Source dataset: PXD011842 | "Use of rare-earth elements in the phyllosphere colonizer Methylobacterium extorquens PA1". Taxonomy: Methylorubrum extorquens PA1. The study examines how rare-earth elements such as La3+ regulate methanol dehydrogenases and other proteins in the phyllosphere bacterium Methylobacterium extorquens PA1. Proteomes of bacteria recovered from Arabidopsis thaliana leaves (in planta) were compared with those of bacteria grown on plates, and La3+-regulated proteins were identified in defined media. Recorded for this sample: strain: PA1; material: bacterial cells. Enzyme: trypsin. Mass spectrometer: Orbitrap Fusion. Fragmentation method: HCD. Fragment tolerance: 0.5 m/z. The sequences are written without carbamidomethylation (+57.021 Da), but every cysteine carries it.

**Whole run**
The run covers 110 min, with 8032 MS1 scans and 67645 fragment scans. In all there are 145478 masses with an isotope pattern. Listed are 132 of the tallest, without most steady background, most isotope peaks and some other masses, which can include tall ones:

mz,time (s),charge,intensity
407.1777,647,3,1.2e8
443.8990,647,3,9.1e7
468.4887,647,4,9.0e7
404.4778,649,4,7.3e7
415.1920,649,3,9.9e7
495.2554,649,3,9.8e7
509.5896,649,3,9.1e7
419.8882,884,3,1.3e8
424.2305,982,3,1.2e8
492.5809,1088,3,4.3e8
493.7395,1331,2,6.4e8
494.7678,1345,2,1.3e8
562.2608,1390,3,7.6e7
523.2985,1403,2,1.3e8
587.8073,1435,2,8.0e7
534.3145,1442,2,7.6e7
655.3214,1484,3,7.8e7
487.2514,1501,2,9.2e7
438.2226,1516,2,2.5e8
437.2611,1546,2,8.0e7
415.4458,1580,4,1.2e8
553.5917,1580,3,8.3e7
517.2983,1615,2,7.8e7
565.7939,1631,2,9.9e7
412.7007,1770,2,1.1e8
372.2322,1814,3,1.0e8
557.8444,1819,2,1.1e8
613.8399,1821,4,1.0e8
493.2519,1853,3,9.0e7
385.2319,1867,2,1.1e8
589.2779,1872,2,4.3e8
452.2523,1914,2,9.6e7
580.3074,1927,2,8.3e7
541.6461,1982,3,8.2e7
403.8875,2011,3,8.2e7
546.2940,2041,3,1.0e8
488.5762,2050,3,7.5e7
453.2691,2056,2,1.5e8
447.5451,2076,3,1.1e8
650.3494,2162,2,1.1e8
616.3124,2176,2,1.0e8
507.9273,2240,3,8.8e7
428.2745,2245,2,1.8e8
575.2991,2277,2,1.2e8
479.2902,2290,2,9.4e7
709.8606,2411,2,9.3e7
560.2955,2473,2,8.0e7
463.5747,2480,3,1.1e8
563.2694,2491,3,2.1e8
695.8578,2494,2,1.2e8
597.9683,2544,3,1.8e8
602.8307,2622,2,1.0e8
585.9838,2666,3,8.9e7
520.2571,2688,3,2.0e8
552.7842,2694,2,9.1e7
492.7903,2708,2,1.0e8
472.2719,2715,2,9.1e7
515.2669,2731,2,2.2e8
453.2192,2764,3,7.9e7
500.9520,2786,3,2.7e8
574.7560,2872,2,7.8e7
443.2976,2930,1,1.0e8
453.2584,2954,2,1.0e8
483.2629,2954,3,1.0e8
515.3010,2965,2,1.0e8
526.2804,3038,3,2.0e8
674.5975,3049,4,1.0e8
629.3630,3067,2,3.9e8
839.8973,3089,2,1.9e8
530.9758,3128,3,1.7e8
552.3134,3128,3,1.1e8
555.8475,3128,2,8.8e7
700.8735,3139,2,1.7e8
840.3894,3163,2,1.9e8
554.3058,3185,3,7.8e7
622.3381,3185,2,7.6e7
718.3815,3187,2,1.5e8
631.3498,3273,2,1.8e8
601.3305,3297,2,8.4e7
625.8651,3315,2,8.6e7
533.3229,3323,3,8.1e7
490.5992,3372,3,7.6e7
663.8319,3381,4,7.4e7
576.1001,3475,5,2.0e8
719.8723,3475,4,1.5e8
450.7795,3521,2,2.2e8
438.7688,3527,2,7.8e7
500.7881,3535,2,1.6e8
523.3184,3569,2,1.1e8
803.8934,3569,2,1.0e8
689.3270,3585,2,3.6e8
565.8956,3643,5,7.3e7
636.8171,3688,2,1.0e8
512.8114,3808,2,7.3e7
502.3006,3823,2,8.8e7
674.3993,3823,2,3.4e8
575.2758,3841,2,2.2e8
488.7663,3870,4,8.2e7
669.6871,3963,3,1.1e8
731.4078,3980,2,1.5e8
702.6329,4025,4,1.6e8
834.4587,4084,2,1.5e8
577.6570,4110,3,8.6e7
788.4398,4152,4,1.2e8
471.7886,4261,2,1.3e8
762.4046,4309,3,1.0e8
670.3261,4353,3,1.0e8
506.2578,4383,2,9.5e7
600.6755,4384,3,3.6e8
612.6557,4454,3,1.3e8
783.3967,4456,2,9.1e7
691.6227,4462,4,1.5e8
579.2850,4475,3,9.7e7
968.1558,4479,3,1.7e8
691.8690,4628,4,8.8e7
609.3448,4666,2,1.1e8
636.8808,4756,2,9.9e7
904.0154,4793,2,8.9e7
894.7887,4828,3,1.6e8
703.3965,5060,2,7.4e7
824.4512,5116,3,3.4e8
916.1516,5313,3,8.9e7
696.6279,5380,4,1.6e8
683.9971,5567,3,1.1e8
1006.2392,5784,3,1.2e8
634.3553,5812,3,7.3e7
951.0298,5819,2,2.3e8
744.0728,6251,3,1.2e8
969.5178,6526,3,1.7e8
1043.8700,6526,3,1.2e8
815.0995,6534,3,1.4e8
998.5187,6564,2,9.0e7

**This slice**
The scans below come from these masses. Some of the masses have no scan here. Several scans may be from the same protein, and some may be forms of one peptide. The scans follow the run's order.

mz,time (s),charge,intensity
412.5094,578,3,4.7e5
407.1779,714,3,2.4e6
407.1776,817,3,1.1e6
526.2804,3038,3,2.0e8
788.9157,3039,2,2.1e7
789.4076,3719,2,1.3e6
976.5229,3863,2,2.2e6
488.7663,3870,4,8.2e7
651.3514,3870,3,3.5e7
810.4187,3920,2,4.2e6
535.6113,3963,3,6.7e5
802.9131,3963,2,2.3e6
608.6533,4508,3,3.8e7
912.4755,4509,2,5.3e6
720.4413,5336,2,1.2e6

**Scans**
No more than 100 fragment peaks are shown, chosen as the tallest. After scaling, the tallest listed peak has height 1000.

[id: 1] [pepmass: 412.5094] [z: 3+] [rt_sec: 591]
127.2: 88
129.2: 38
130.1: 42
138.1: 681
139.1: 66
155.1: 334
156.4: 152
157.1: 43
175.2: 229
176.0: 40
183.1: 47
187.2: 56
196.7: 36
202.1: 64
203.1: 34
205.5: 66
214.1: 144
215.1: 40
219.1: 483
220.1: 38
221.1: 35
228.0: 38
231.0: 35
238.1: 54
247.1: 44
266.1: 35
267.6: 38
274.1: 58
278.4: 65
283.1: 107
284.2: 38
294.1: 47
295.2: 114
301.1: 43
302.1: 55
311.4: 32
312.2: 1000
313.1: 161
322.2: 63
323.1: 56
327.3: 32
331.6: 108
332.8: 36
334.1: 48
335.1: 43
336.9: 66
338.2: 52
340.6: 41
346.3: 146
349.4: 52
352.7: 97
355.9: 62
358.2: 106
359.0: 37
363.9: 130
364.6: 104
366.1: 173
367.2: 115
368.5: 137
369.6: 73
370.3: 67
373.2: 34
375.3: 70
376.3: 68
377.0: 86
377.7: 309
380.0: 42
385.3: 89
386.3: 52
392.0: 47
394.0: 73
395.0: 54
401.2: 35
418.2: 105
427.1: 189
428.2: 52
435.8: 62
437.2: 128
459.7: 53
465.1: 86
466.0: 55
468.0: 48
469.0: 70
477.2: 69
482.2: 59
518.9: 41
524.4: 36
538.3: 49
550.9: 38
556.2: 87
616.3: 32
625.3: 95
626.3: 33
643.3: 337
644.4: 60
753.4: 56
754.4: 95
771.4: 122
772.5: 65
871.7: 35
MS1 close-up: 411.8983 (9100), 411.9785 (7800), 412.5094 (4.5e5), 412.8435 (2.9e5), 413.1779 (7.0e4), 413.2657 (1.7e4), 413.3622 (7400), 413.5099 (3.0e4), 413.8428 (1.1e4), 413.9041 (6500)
Peak assignments:
| m/z | ion |
|---|---|
| 175.2 | y1 |
| 312.2 | y2 |
| 214.1 | y3++ |
| 556.2 | y4 |
| 643.3 | y5 |
| 322.2 | y5++ |
| 771.4 | y6 |
| 435.8 | y7++ |
| 219.1 | b2 |
| 366.1 | b3 |
| 465.1 | b4 |
| 295.2 | y2-NH3 |
| 625.3 | y5-H2O |
| 331.6 | b6-H2O++ |
| 338.2 | a3 |
| 437.2 | a4 |
| 626.3 | y5-H2O isotope |
| 644.4 | y5 isotope |
| 772.5 | y6 isotope |
Candidate peptides:
* AM(+15.99)M(+15.99)VQSEDHR (confidence 99%)
From: Serine--glyoxylate aminotransferase (KEC54_10185, A0AAX3WMZ9, Methylorubrum extorquens)

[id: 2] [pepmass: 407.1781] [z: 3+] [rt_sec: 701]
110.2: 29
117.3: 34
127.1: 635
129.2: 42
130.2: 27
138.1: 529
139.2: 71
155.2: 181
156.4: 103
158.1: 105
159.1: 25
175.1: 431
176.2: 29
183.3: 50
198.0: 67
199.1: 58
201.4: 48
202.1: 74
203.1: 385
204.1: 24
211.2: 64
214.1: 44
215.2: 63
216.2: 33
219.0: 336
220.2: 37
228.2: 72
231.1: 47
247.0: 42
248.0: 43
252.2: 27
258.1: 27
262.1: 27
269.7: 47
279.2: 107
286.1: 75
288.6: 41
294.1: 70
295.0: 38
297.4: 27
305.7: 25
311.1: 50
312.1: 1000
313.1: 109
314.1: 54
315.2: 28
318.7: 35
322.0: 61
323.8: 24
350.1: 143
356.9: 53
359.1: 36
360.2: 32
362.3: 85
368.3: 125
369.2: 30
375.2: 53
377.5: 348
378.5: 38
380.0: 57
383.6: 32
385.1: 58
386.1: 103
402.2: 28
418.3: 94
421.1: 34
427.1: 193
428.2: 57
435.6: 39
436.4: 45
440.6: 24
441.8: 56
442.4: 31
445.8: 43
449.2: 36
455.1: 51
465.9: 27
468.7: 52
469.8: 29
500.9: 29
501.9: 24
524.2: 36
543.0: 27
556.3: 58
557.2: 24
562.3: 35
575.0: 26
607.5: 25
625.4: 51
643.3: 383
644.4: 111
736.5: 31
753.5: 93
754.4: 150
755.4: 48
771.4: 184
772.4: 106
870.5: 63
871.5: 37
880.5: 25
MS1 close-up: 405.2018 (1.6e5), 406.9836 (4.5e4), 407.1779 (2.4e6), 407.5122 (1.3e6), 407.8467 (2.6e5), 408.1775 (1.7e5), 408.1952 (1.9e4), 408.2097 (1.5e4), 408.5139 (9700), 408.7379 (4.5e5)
Against scan 1, the neutral mass is about 15.99 Da lighter. The peaks in common include that scan's b2, y1, y2, y4, y5 and y6. Shifted by that mass: that scan's b3 to 350.1, b4 to 449.2.
Peak assignments:
| m/z | ion |
|---|---|
| 175.1 | y1 |
| 312.1 | y2 |
| 427.1 | y3 |
| 556.3 | y4 |
| 643.3 | y5 |
| 771.4 | y6 |
| 386.1 | y6++ |
| 219.0 | b2 |
| 350.1 | b3 |
| 449.2 | b4 |
| 158.1 | y1-NH3 |
| 428.2 | y3 isotope |
| 557.2 | y4 isotope |
| 644.4 | y5 isotope |
| 772.4 | y6 isotope |
Candidate peptides:
* AM(+15.99)MVQSEDHR (confidence 95%)
From: Serine--glyoxylate aminotransferase (KEC54_10185, A0AAX3WMZ9, Methylorubrum extorquens)

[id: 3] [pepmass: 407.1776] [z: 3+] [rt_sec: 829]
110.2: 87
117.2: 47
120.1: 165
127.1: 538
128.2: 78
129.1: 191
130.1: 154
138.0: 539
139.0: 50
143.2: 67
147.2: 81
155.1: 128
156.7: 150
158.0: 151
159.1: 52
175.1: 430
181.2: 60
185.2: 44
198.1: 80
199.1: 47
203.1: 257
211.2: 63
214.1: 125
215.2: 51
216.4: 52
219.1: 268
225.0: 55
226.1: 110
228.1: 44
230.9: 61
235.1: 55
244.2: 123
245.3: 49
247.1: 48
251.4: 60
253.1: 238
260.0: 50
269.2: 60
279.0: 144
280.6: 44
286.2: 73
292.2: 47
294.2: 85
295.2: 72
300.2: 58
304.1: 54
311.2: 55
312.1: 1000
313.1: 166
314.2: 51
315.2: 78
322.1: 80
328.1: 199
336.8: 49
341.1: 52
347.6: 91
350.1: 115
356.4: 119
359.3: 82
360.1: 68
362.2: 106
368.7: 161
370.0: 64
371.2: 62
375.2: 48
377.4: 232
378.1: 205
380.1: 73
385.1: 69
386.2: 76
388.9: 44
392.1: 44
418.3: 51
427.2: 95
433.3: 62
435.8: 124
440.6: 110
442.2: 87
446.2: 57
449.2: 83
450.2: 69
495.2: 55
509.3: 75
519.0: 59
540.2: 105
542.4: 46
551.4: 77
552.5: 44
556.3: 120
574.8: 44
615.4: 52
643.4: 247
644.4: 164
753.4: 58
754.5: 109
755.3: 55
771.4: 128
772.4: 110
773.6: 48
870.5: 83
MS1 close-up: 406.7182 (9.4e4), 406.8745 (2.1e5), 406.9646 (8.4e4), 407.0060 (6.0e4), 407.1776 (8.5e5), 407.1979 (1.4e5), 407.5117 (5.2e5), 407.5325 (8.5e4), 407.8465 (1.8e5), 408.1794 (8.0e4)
Same precursor as scan 2, but 2 min later. A modification may sit on another residue here, which would move the fragments between the two sites. The peaks in common include scan 2's b4, y1, y2, y3, y4, y5, y6 and y6++.
Peak assignments:
| m/z | ion |
|---|---|
| 175.1 | y1 |
| 312.1 | y2 |
| 156.7 | y2++ |
| 427.2 | y3 |
| 214.1 | y3++ |
| 556.3 | y4 |
| 643.4 | y5 |
| 771.4 | y6 |
| 386.2 | y6++ |
| 870.5 | y7 |
| 435.8 | y7++ |
| 509.3 | y8++ |
| 574.8 | y9++ |
| 203.1 | b2 |
| 350.1 | b3 |
| 449.2 | b4 |
| 294.2 | y2-H2O |
| 322.1 | a3 or y5++ |
| 110.2 | imm(H) |
Candidate peptides:
* AMM(+15.99)VQSEDHR (confidence 85%)
* AM(+15.99)MVQSEDHR (confidence 15%)
From: Serine--glyoxylate aminotransferase (KEC54_10185, A0AAX3WMZ9, Methylorubrum extorquens)

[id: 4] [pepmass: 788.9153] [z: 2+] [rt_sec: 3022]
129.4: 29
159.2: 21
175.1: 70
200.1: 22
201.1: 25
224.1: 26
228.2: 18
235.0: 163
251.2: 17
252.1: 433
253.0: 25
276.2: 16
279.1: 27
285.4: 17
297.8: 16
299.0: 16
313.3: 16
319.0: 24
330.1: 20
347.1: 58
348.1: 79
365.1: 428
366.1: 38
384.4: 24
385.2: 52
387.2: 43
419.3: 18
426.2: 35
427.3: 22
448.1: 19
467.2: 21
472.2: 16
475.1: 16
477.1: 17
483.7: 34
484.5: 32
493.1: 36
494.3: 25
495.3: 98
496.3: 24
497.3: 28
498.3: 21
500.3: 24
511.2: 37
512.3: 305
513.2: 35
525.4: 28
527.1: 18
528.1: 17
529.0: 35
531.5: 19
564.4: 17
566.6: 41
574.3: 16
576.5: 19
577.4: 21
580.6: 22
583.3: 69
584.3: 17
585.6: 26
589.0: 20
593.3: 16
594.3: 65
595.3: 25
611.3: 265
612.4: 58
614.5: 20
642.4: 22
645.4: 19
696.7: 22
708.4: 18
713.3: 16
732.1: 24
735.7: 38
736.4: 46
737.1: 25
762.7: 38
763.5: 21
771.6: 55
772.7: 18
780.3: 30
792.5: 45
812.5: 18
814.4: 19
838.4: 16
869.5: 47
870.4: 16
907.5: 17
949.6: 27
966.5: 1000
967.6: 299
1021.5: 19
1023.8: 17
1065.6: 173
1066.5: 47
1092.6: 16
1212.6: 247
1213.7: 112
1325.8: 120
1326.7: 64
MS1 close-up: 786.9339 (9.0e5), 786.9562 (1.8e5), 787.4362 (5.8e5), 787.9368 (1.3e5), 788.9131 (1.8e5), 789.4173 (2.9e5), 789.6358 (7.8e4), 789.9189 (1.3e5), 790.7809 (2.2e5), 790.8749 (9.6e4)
Peak assignments:
| m/z | ion |
|---|---|
| 175.1 | y1 |
| 387.2 | y3 |
| 500.3 | y4 |
| 869.5 | y8 |
| 966.5 | y9 |
| 483.7 | y9++ |
| 1065.6 | y10 |
| 1212.6 | y11 |
| 1325.8 | y12 |
| 252.1 | b2 |
| 365.1 | b3 |
| 512.3 | b4 |
| 611.3 | b5 |
| 235.0 | b2-NH3 |
| 348.1 | b3-NH3 |
| 495.3 | b4-NH3 |
| 594.3 | b5-NH3 |
| 224.1 | a2 |
| 583.3 | a5 |
| 366.1 | b3 isotope |
| 496.3 | b4-NH3 isotope |
| 513.2 | b4 isotope |
| 595.3 | b5-NH3 isotope |
| 612.4 | b5 isotope |
| 870.4 | y8 isotope |
| 967.6 | y9 isotope |
| 1066.5 | y10 isotope |
| 1213.7 | y11 isotope |
| 1326.7 | y12 isotope |
Candidate peptides:
* NHLFVPGPTNIPDR (confidence 99%)
From: Serine--glyoxylate aminotransferase (KEC54_10185, A0AAX3WMZ9, Methylorubrum extorquens)

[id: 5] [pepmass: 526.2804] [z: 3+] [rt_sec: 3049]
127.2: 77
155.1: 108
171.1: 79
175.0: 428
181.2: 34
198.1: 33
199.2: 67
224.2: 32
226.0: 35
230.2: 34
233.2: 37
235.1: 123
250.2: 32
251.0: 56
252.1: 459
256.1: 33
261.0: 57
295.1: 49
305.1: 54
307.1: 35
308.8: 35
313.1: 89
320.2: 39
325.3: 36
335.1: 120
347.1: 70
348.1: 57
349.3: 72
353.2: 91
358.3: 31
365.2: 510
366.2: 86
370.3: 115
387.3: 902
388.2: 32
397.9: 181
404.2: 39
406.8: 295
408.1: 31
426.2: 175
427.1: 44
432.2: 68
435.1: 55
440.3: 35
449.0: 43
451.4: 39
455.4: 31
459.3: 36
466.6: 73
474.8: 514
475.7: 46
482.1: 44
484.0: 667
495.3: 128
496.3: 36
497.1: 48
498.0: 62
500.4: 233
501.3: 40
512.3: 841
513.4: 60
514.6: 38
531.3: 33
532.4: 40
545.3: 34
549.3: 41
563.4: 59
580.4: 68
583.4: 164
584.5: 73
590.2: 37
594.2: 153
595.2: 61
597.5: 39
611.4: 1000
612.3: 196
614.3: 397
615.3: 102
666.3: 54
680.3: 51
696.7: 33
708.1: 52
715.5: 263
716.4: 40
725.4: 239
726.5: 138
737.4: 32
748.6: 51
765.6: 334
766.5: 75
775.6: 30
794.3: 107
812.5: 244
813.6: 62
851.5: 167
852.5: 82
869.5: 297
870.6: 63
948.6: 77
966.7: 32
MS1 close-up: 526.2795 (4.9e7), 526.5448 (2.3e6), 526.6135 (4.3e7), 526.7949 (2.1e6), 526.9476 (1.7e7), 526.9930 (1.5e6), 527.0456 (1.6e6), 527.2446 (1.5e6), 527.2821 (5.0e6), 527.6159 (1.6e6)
The same neutral mass as scan 4, in a different charge state and at about the same time. Recurring here: scan 4's b3, b4, b5, y1, y3, y4, y8 and y9++.
Peak assignments:
| m/z | ion |
|---|---|
| 175.0 | y1 |
| 387.3 | y3 |
| 500.4 | y4 |
| 614.3 | y5 |
| 715.5 | y6 |
| 812.5 | y7 |
| 406.8 | y7++ |
| 869.5 | y8 |
| 484.0 | y9++ |
| 252.1 | b2 |
| 365.2 | b3 |
| 512.3 | b4 |
| 611.4 | b5 |
| 765.6 | b7 |
| 370.3 | y3-NH3 |
| 397.9 | y7-H2O++ |
| 851.5 | y8-H2O |
| 474.8 | y9-H2O++ |
| 235.1 | b2-NH3 |
| 495.3 | b4-NH3 |
| 224.2 | a2 |
| 366.2 | b3 isotope |
| 388.2 | y3 isotope |
| 496.3 | b4-NH3 isotope |
| 501.3 | y4 isotope |
| 513.4 | b4 isotope |
| 612.3 | b5 isotope |
| 615.3 | y5 isotope |
| 716.4 | y6 isotope |
| 766.5 | b7 isotope |
| 813.6 | y7 isotope |
| 852.5 | y8-H2O isotope |
| 870.6 | y8 isotope |
Candidate peptides:
* NHLFVPGPTNIPDR (confidence 99%)
From: Serine--glyoxylate aminotransferase (KEC54_10185, A0AAX3WMZ9, Methylorubrum extorquens)

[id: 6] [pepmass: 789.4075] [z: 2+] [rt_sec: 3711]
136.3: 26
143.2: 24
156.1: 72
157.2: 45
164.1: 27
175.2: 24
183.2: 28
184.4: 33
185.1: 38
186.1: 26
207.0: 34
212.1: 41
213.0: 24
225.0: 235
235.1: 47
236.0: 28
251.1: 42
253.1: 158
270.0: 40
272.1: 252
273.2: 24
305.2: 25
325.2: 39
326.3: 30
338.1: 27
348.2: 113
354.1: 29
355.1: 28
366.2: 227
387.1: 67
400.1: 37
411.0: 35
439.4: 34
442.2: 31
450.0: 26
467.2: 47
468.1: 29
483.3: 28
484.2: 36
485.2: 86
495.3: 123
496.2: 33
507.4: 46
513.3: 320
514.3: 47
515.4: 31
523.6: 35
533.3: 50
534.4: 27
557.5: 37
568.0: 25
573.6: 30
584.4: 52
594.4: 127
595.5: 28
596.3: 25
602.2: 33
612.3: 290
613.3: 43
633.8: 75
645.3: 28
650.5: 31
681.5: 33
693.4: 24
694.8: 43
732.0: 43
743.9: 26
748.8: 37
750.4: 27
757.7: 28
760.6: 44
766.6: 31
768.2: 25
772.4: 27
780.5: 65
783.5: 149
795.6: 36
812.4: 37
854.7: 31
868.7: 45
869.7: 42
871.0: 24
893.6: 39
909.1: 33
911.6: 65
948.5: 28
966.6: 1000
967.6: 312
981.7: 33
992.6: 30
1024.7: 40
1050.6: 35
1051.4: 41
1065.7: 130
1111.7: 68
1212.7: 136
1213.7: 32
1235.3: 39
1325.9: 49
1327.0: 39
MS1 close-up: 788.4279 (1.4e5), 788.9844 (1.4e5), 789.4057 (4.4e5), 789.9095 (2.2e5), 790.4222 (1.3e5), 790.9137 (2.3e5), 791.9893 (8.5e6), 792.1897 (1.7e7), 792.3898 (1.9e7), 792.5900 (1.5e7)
Relative to scan 4, this peptide measures about 0.98 Da heavier. The peaks in common include scan 4's y1, y9, y10 and y11.
Peak assignments:
| m/z | ion |
|---|---|
| 175.2 | y1 |
| 812.4 | y7 |
| 966.6 | y9 |
| 1065.7 | y10 |
| 1212.7 | y11 |
| 253.1 | b2 |
| 366.2 | b3 |
| 513.3 | b4 |
| 612.3 | b5 |
| 272.1 | y2-H2O |
| 948.5 | y9-H2O |
| 235.1 | b2-H2O |
| 348.2 | b3-H2O |
| 495.3 | b4-H2O |
| 594.4 | b5-H2O |
| 225.0 | a2 |
| 485.2 | a4 |
| 584.4 | a5 |
| 1050.6 | a10 |
| 514.3 | b4 isotope |
| 613.3 | b5 isotope |
| 967.6 | y9 isotope |
| 1213.7 | y11 isotope |
Candidate peptides:
* N(+0.98)HLFVPGPTNIPDR (confidence 99%)
From: Serine--glyoxylate aminotransferase (KEC54_10185, A0AAX3WMZ9, Methylorubrum extorquens)

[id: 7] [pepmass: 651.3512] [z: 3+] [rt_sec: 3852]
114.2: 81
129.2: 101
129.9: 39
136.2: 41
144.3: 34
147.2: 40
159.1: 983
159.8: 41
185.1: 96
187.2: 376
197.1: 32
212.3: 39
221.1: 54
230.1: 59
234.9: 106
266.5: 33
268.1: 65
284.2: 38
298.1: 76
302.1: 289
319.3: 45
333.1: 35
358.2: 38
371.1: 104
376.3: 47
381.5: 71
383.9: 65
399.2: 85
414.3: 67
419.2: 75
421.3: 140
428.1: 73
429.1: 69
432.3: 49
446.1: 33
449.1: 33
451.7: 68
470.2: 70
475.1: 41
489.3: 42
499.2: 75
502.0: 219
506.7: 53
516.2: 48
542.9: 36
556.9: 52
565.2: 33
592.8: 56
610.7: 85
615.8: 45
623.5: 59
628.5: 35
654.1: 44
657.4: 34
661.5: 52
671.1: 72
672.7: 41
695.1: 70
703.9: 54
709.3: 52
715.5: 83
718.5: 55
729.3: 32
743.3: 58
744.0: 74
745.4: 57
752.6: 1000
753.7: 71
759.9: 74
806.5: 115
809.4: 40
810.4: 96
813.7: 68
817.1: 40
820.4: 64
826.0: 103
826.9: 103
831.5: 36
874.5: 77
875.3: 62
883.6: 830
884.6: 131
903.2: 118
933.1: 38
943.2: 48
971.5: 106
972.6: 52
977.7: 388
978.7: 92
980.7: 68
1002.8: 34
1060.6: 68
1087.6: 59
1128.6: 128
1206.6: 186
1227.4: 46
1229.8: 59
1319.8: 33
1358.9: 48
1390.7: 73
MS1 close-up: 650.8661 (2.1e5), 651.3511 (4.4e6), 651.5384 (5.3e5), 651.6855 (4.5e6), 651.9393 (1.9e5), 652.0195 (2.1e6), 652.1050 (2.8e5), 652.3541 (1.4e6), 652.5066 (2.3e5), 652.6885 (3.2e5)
Peak assignments:
| m/z | ion |
|---|---|
| 147.2 | y1 |
| 376.3 | y3 |
| 977.7 | y8 |
| 489.3 | y8++ |
| 1206.6 | y10 |
| 1319.8 | y11 |
| 703.9 | y12++ |
| 752.6 | y13++ |
| 502.0 | y13+++ |
| 826.0 | y14++ |
| 883.6 | y15++ |
| 933.1 | y16++ |
| 187.2 | b2 |
| 302.1 | b3 |
| 449.1 | b4 |
| 129.2 | y1-H2O |
| 284.2 | b3-H2O |
| 159.1 | a2 |
| 421.3 | a4 |
| 978.7 | y8 isotope |
Candidate peptides:
* SVDFPSLTKPLFEDTKK (confidence 99%)
From: Serine--glyoxylate aminotransferase (KEC54_10185, A0AAX3WMZ9, Methylorubrum extorquens)

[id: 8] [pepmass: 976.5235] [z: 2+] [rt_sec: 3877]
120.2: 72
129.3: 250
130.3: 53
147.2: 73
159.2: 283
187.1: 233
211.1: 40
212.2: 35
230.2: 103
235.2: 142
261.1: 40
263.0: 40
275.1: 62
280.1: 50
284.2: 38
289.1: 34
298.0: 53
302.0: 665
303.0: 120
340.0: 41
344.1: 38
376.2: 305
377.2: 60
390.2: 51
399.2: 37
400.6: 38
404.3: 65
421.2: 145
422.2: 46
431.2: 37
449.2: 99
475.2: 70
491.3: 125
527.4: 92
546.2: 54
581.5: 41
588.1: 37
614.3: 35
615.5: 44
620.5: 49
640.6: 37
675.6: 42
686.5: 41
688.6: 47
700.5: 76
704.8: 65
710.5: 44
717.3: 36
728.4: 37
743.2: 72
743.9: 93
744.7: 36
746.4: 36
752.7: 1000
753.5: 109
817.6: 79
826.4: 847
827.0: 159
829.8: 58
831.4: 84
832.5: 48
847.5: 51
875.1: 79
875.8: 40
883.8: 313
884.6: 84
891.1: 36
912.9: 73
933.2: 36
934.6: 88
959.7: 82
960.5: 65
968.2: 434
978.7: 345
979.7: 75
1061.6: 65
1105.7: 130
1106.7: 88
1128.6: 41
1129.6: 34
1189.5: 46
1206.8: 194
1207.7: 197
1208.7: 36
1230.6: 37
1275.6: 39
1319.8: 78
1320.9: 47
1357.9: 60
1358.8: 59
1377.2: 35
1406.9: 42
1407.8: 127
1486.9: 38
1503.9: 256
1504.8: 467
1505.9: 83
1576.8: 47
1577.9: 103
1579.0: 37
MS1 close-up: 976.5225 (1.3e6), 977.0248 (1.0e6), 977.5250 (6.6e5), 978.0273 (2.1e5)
The same neutral mass as scan 7, in a different charge state and at about the same time. Recurring here: that scan's y1, y3, y10, y11, y13++, y14++, y15++ and y16++.
Peak assignments:
| m/z | ion |
|---|---|
| 147.2 | y1 |
| 275.1 | y2 |
| 376.2 | y3 |
| 491.3 | y4 |
| 620.5 | y5 |
| 1105.7 | y9 |
| 1206.8 | y10 |
| 1319.8 | y11 |
| 1406.9 | y12 |
| 1503.9 | y13 |
| 752.7 | y13++ |
| 826.4 | y14++ |
| 883.8 | y15++ |
| 933.2 | y16++ |
| 187.1 | b2 |
| 302.0 | b3 |
| 449.2 | b4 |
| 546.2 | b5 |
| 746.4 | b7 |
| 847.5 | b8 |
| 1576.8 | b14 |
| 1486.9 | y13-NH3 |
| 284.2 | b3-H2O |
| 431.2 | b4-H2O |
| 728.4 | b7-H2O |
| 159.2 | a2 |
| 421.2 | a4 |
| 120.2 | imm(F) |
| 377.2 | y3 isotope |
| 1106.7 | y9 isotope |
| 1320.9 | y11 isotope |
Candidate peptides:
* SVDFPSLTKPLFEDTKK (confidence 99%)
From: Serine--glyoxylate aminotransferase (KEC54_10185, A0AAX3WMZ9, Methylorubrum extorquens)

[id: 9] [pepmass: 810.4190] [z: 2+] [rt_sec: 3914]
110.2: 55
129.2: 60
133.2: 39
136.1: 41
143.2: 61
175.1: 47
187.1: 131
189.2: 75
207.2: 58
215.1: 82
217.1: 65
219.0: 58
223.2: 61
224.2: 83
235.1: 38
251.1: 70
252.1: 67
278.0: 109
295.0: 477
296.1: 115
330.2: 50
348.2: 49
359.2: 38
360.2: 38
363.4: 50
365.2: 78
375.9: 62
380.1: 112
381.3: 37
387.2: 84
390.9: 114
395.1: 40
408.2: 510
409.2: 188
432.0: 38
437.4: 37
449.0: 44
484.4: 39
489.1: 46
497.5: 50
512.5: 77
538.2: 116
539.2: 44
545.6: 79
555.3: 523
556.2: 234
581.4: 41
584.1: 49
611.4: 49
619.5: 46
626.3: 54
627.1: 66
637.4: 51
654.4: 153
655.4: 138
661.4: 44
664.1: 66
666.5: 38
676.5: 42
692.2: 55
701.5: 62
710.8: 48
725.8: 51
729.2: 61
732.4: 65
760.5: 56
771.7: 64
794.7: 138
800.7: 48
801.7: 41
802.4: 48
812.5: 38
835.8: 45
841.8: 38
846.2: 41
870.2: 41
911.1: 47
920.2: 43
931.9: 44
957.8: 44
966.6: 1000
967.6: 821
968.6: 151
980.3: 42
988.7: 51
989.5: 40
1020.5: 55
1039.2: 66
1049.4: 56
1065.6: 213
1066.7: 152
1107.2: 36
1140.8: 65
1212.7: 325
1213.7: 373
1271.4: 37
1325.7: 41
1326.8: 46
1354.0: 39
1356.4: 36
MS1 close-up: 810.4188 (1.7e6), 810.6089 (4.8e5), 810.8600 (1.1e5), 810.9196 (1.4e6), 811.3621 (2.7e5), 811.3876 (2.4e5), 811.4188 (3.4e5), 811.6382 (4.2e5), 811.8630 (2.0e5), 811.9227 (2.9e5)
Compared with scan 5, the neutral mass is about 43.00 Da heavier. Recurring here: that scan's y1, y3 and y7. Moved by the same mass: that scan's b2 to 295.0, b3 to 408.2, b4 to 555.3, b5 to 654.4.
Peak assignments:
| m/z | ion |
|---|---|
| 175.1 | y1 |
| 387.2 | y3 |
| 812.5 | y7 |
| 966.6 | y9 |
| 1065.6 | y10 |
| 1212.7 | y11 |
| 1325.7 | y12 |
| 295.0 | b2 |
| 408.2 | b3 |
| 555.3 | b4 |
| 654.4 | b5 |
| 278.0 | b2-NH3 |
| 538.2 | b4-NH3 |
| 637.4 | b5-NH3 |
| 380.1 | a3 |
| 626.3 | a5 |
| 110.2 | imm(H) |
| 409.2 | b3 isotope |
| 539.2 | b4-NH3 isotope |
| 556.2 | b4 isotope |
| 1066.7 | y10 isotope |
Candidate peptides:
* (+43.01)-NHLFVPGPTNIPDR (confidence 80%)
* something else (confidence 20%)
From: Serine--glyoxylate aminotransferase (KEC54_10185, A0AAX3WMZ9, Methylorubrum extorquens), if the peptide is right

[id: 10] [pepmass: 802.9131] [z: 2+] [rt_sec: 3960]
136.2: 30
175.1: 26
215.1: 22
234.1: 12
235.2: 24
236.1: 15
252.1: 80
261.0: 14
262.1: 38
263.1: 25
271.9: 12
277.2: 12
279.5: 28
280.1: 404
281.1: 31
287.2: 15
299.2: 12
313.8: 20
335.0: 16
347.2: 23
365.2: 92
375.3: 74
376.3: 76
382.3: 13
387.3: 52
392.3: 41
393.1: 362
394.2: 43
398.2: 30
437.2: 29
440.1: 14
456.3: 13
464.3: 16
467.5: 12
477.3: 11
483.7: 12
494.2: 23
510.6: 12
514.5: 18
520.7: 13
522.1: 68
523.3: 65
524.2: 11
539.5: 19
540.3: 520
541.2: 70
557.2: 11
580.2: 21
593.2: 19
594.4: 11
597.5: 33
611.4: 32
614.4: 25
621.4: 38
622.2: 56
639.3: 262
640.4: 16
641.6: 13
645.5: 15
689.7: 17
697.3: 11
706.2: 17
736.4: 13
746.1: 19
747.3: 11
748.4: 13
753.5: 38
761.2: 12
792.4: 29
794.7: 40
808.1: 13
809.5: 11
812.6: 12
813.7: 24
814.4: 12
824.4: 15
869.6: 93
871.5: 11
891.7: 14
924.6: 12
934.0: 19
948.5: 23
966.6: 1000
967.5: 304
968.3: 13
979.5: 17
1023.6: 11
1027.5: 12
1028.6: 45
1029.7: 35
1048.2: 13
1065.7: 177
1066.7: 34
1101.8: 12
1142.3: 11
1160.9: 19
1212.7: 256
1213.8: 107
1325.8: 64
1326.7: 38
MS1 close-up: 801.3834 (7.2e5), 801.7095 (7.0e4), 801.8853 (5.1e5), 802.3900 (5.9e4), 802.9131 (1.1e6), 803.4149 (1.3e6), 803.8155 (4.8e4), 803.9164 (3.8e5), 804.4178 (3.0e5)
Compared with scan 5, this peptide measures about 27.99 Da heavier. The peaks in common include scan 5's y1, y3, y5 and y8. Moved by the same mass: scan 5's b2 to 280.1, b3 to 393.1, b4 to 540.3, b5 to 639.3.
Peak assignments:
| m/z | ion |
|---|---|
| 175.1 | y1 |
| 387.3 | y3 |
| 614.4 | y5 |
| 869.6 | y8 |
| 966.6 | y9 |
| 1065.7 | y10 |
| 1212.7 | y11 |
| 1325.8 | y12 |
| 280.1 | b2 |
| 393.1 | b3 |
| 540.3 | b4 |
| 639.3 | b5 |
| 948.5 | y9-H2O |
| 262.1 | b2-H2O |
| 375.3 | b3-H2O |
| 376.3 | b3-NH3 |
| 522.1 | b4-H2O |
| 621.4 | b5-H2O |
| 622.2 | b5-NH3 |
| 252.1 | a2 |
| 365.2 | a3 |
| 611.4 | a5 |
| 394.2 | b3 isotope |
| 541.2 | b4 isotope |
| 640.4 | b5 isotope |
| 967.5 | y9 isotope |
| 1066.7 | y10 isotope |
| 1213.8 | y11 isotope |
| 1326.7 | y12 isotope |
Candidate peptides:
* (+27.99)-NHLFVPGPTNIPDR (confidence 85%)
* something else (confidence 15%)
From: Serine--glyoxylate aminotransferase (KEC54_10185, A0AAX3WMZ9, Methylorubrum extorquens)

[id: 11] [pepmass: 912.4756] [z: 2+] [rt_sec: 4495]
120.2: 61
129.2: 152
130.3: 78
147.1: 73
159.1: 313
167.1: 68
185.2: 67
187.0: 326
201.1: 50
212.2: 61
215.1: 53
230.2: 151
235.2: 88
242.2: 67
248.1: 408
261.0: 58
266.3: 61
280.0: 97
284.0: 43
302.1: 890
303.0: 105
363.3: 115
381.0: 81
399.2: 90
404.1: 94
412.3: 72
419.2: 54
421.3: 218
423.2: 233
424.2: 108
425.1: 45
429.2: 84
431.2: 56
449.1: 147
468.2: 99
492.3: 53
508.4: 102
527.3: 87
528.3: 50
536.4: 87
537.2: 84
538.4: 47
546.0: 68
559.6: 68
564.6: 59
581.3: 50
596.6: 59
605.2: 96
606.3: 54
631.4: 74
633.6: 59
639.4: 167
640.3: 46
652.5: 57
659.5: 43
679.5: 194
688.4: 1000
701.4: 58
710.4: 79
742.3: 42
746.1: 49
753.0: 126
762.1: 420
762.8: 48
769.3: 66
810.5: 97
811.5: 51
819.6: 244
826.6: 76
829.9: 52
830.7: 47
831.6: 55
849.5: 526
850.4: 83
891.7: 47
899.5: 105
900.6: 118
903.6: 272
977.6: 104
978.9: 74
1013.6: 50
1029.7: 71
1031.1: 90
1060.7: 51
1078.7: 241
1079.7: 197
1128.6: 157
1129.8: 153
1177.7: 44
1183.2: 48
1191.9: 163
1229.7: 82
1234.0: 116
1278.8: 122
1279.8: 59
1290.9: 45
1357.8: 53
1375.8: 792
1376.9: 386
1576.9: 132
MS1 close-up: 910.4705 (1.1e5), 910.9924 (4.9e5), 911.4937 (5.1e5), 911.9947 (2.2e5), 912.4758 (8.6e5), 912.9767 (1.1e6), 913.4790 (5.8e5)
Relative to scan 7, this peptide measures about 128.10 Da lighter. Recurring here: scan 7's b2, b3, b4 and y1. Moved by the same mass, divided by the ion's charge: scan 7's y3 to 248.1 (y2 here), y8 to 849.5 (y7 here), y10 to 1078.7 (y9 here), y11 to 1191.9 (y10 here), y13++ to 688.4 (y12++ here).
Peak assignments:
| m/z | ion |
|---|---|
| 147.1 | y1 |
| 248.1 | y2 |
| 363.3 | y3 |
| 492.3 | y4 |
| 639.4 | y5 |
| 849.5 | y7 |
| 977.6 | y8 |
| 1078.7 | y9 |
| 1191.9 | y10 |
| 596.6 | y10++ |
| 1278.8 | y11 |
| 1375.8 | y12 |
| 688.4 | y12++ |
| 762.1 | y13++ |
| 819.6 | y14++ |
| 187.0 | b2 |
| 302.1 | b3 |
| 449.1 | b4 |
| 1576.9 | b14 |
| 129.2 | y1-H2O |
| 230.2 | y2-H2O |
| 831.6 | y7-H2O |
| 1060.7 | y9-H2O |
| 1357.8 | y12-H2O |
| 679.5 | y12-H2O++ |
| 753.0 | y13-H2O++ |
| 810.5 | y14-H2O++ |
| 284.0 | b3-H2O |
| 431.2 | b4-H2O |
| 159.1 | a2 |
| 421.3 | a4 |
| 605.2 | a6 |
| 903.6 | p-H2O++ |
| 120.2 | imm(F) |
| 640.3 | y5 isotope |
| 850.4 | y7 isotope |
| 1079.7 | y9 isotope |
| 1279.8 | y11 isotope |
| 1376.9 | y12 isotope |
Candidate peptides:
* SVDFPSLTKPLFEDTK (confidence 99%)
From: Serine--glyoxylate aminotransferase (KEC54_10185, A0AAX3WMZ9, Methylorubrum extorquens)

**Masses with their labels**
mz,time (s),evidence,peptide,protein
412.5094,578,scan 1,AM(+15.99)M(+15.99)VQSEDHR,Serine--glyoxylate aminotransferase (A0AAX3WMZ9)
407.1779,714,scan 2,AM(+15.99)MVQSEDHR,Serine--glyoxylate aminotransferase (A0AAX3WMZ9)
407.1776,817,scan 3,AMM(+15.99)VQSEDHR (site uncertain),Serine--glyoxylate aminotransferase (A0AAX3WMZ9)
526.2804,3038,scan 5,NHLFVPGPTNIPDR,Serine--glyoxylate aminotransferase (A0AAX3WMZ9)
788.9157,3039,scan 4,NHLFVPGPTNIPDR,Serine--glyoxylate aminotransferase (A0AAX3WMZ9)
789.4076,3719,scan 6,N(+0.98)HLFVPGPTNIPDR,Serine--glyoxylate aminotransferase (A0AAX3WMZ9)
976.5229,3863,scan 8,SVDFPSLTKPLFEDTKK,Serine--glyoxylate aminotransferase (A0AAX3WMZ9)
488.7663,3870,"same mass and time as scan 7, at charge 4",SVDFPSLTKPLFEDTKK,Serine--glyoxylate aminotransferase (A0AAX3WMZ9)
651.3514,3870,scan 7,SVDFPSLTKPLFEDTKK,Serine--glyoxylate aminotransferase (A0AAX3WMZ9)
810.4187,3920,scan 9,(+43.01)-NHLFVPGPTNIPDR (uncertain),"Serine--glyoxylate aminotransferase (A0AAX3WMZ9), if the peptide is right"
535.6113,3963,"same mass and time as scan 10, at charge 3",(+27.99)-NHLFVPGPTNIPDR,Serine--glyoxylate aminotransferase (A0AAX3WMZ9)
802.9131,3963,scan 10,(+27.99)-NHLFVPGPTNIPDR,Serine--glyoxylate aminotransferase (A0AAX3WMZ9)
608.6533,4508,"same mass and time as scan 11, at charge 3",SVDFPSLTKPLFEDTK,Serine--glyoxylate aminotransferase (A0AAX3WMZ9)
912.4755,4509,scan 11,SVDFPSLTKPLFEDTK,Serine--glyoxylate aminotransferase (A0AAX3WMZ9)
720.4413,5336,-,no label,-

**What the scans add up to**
- Scans 1, 2, 3, 4, 5, 6, 7, 8, 10 and 11: 4 peptides of Serine--glyoxylate aminotransferase (KEC54_10185, A0AAX3WMZ9, Methylorubrum extorquens). These scans cover residues 10-23 and 27-53 of its 402 residues. Scan 9 may belong here too.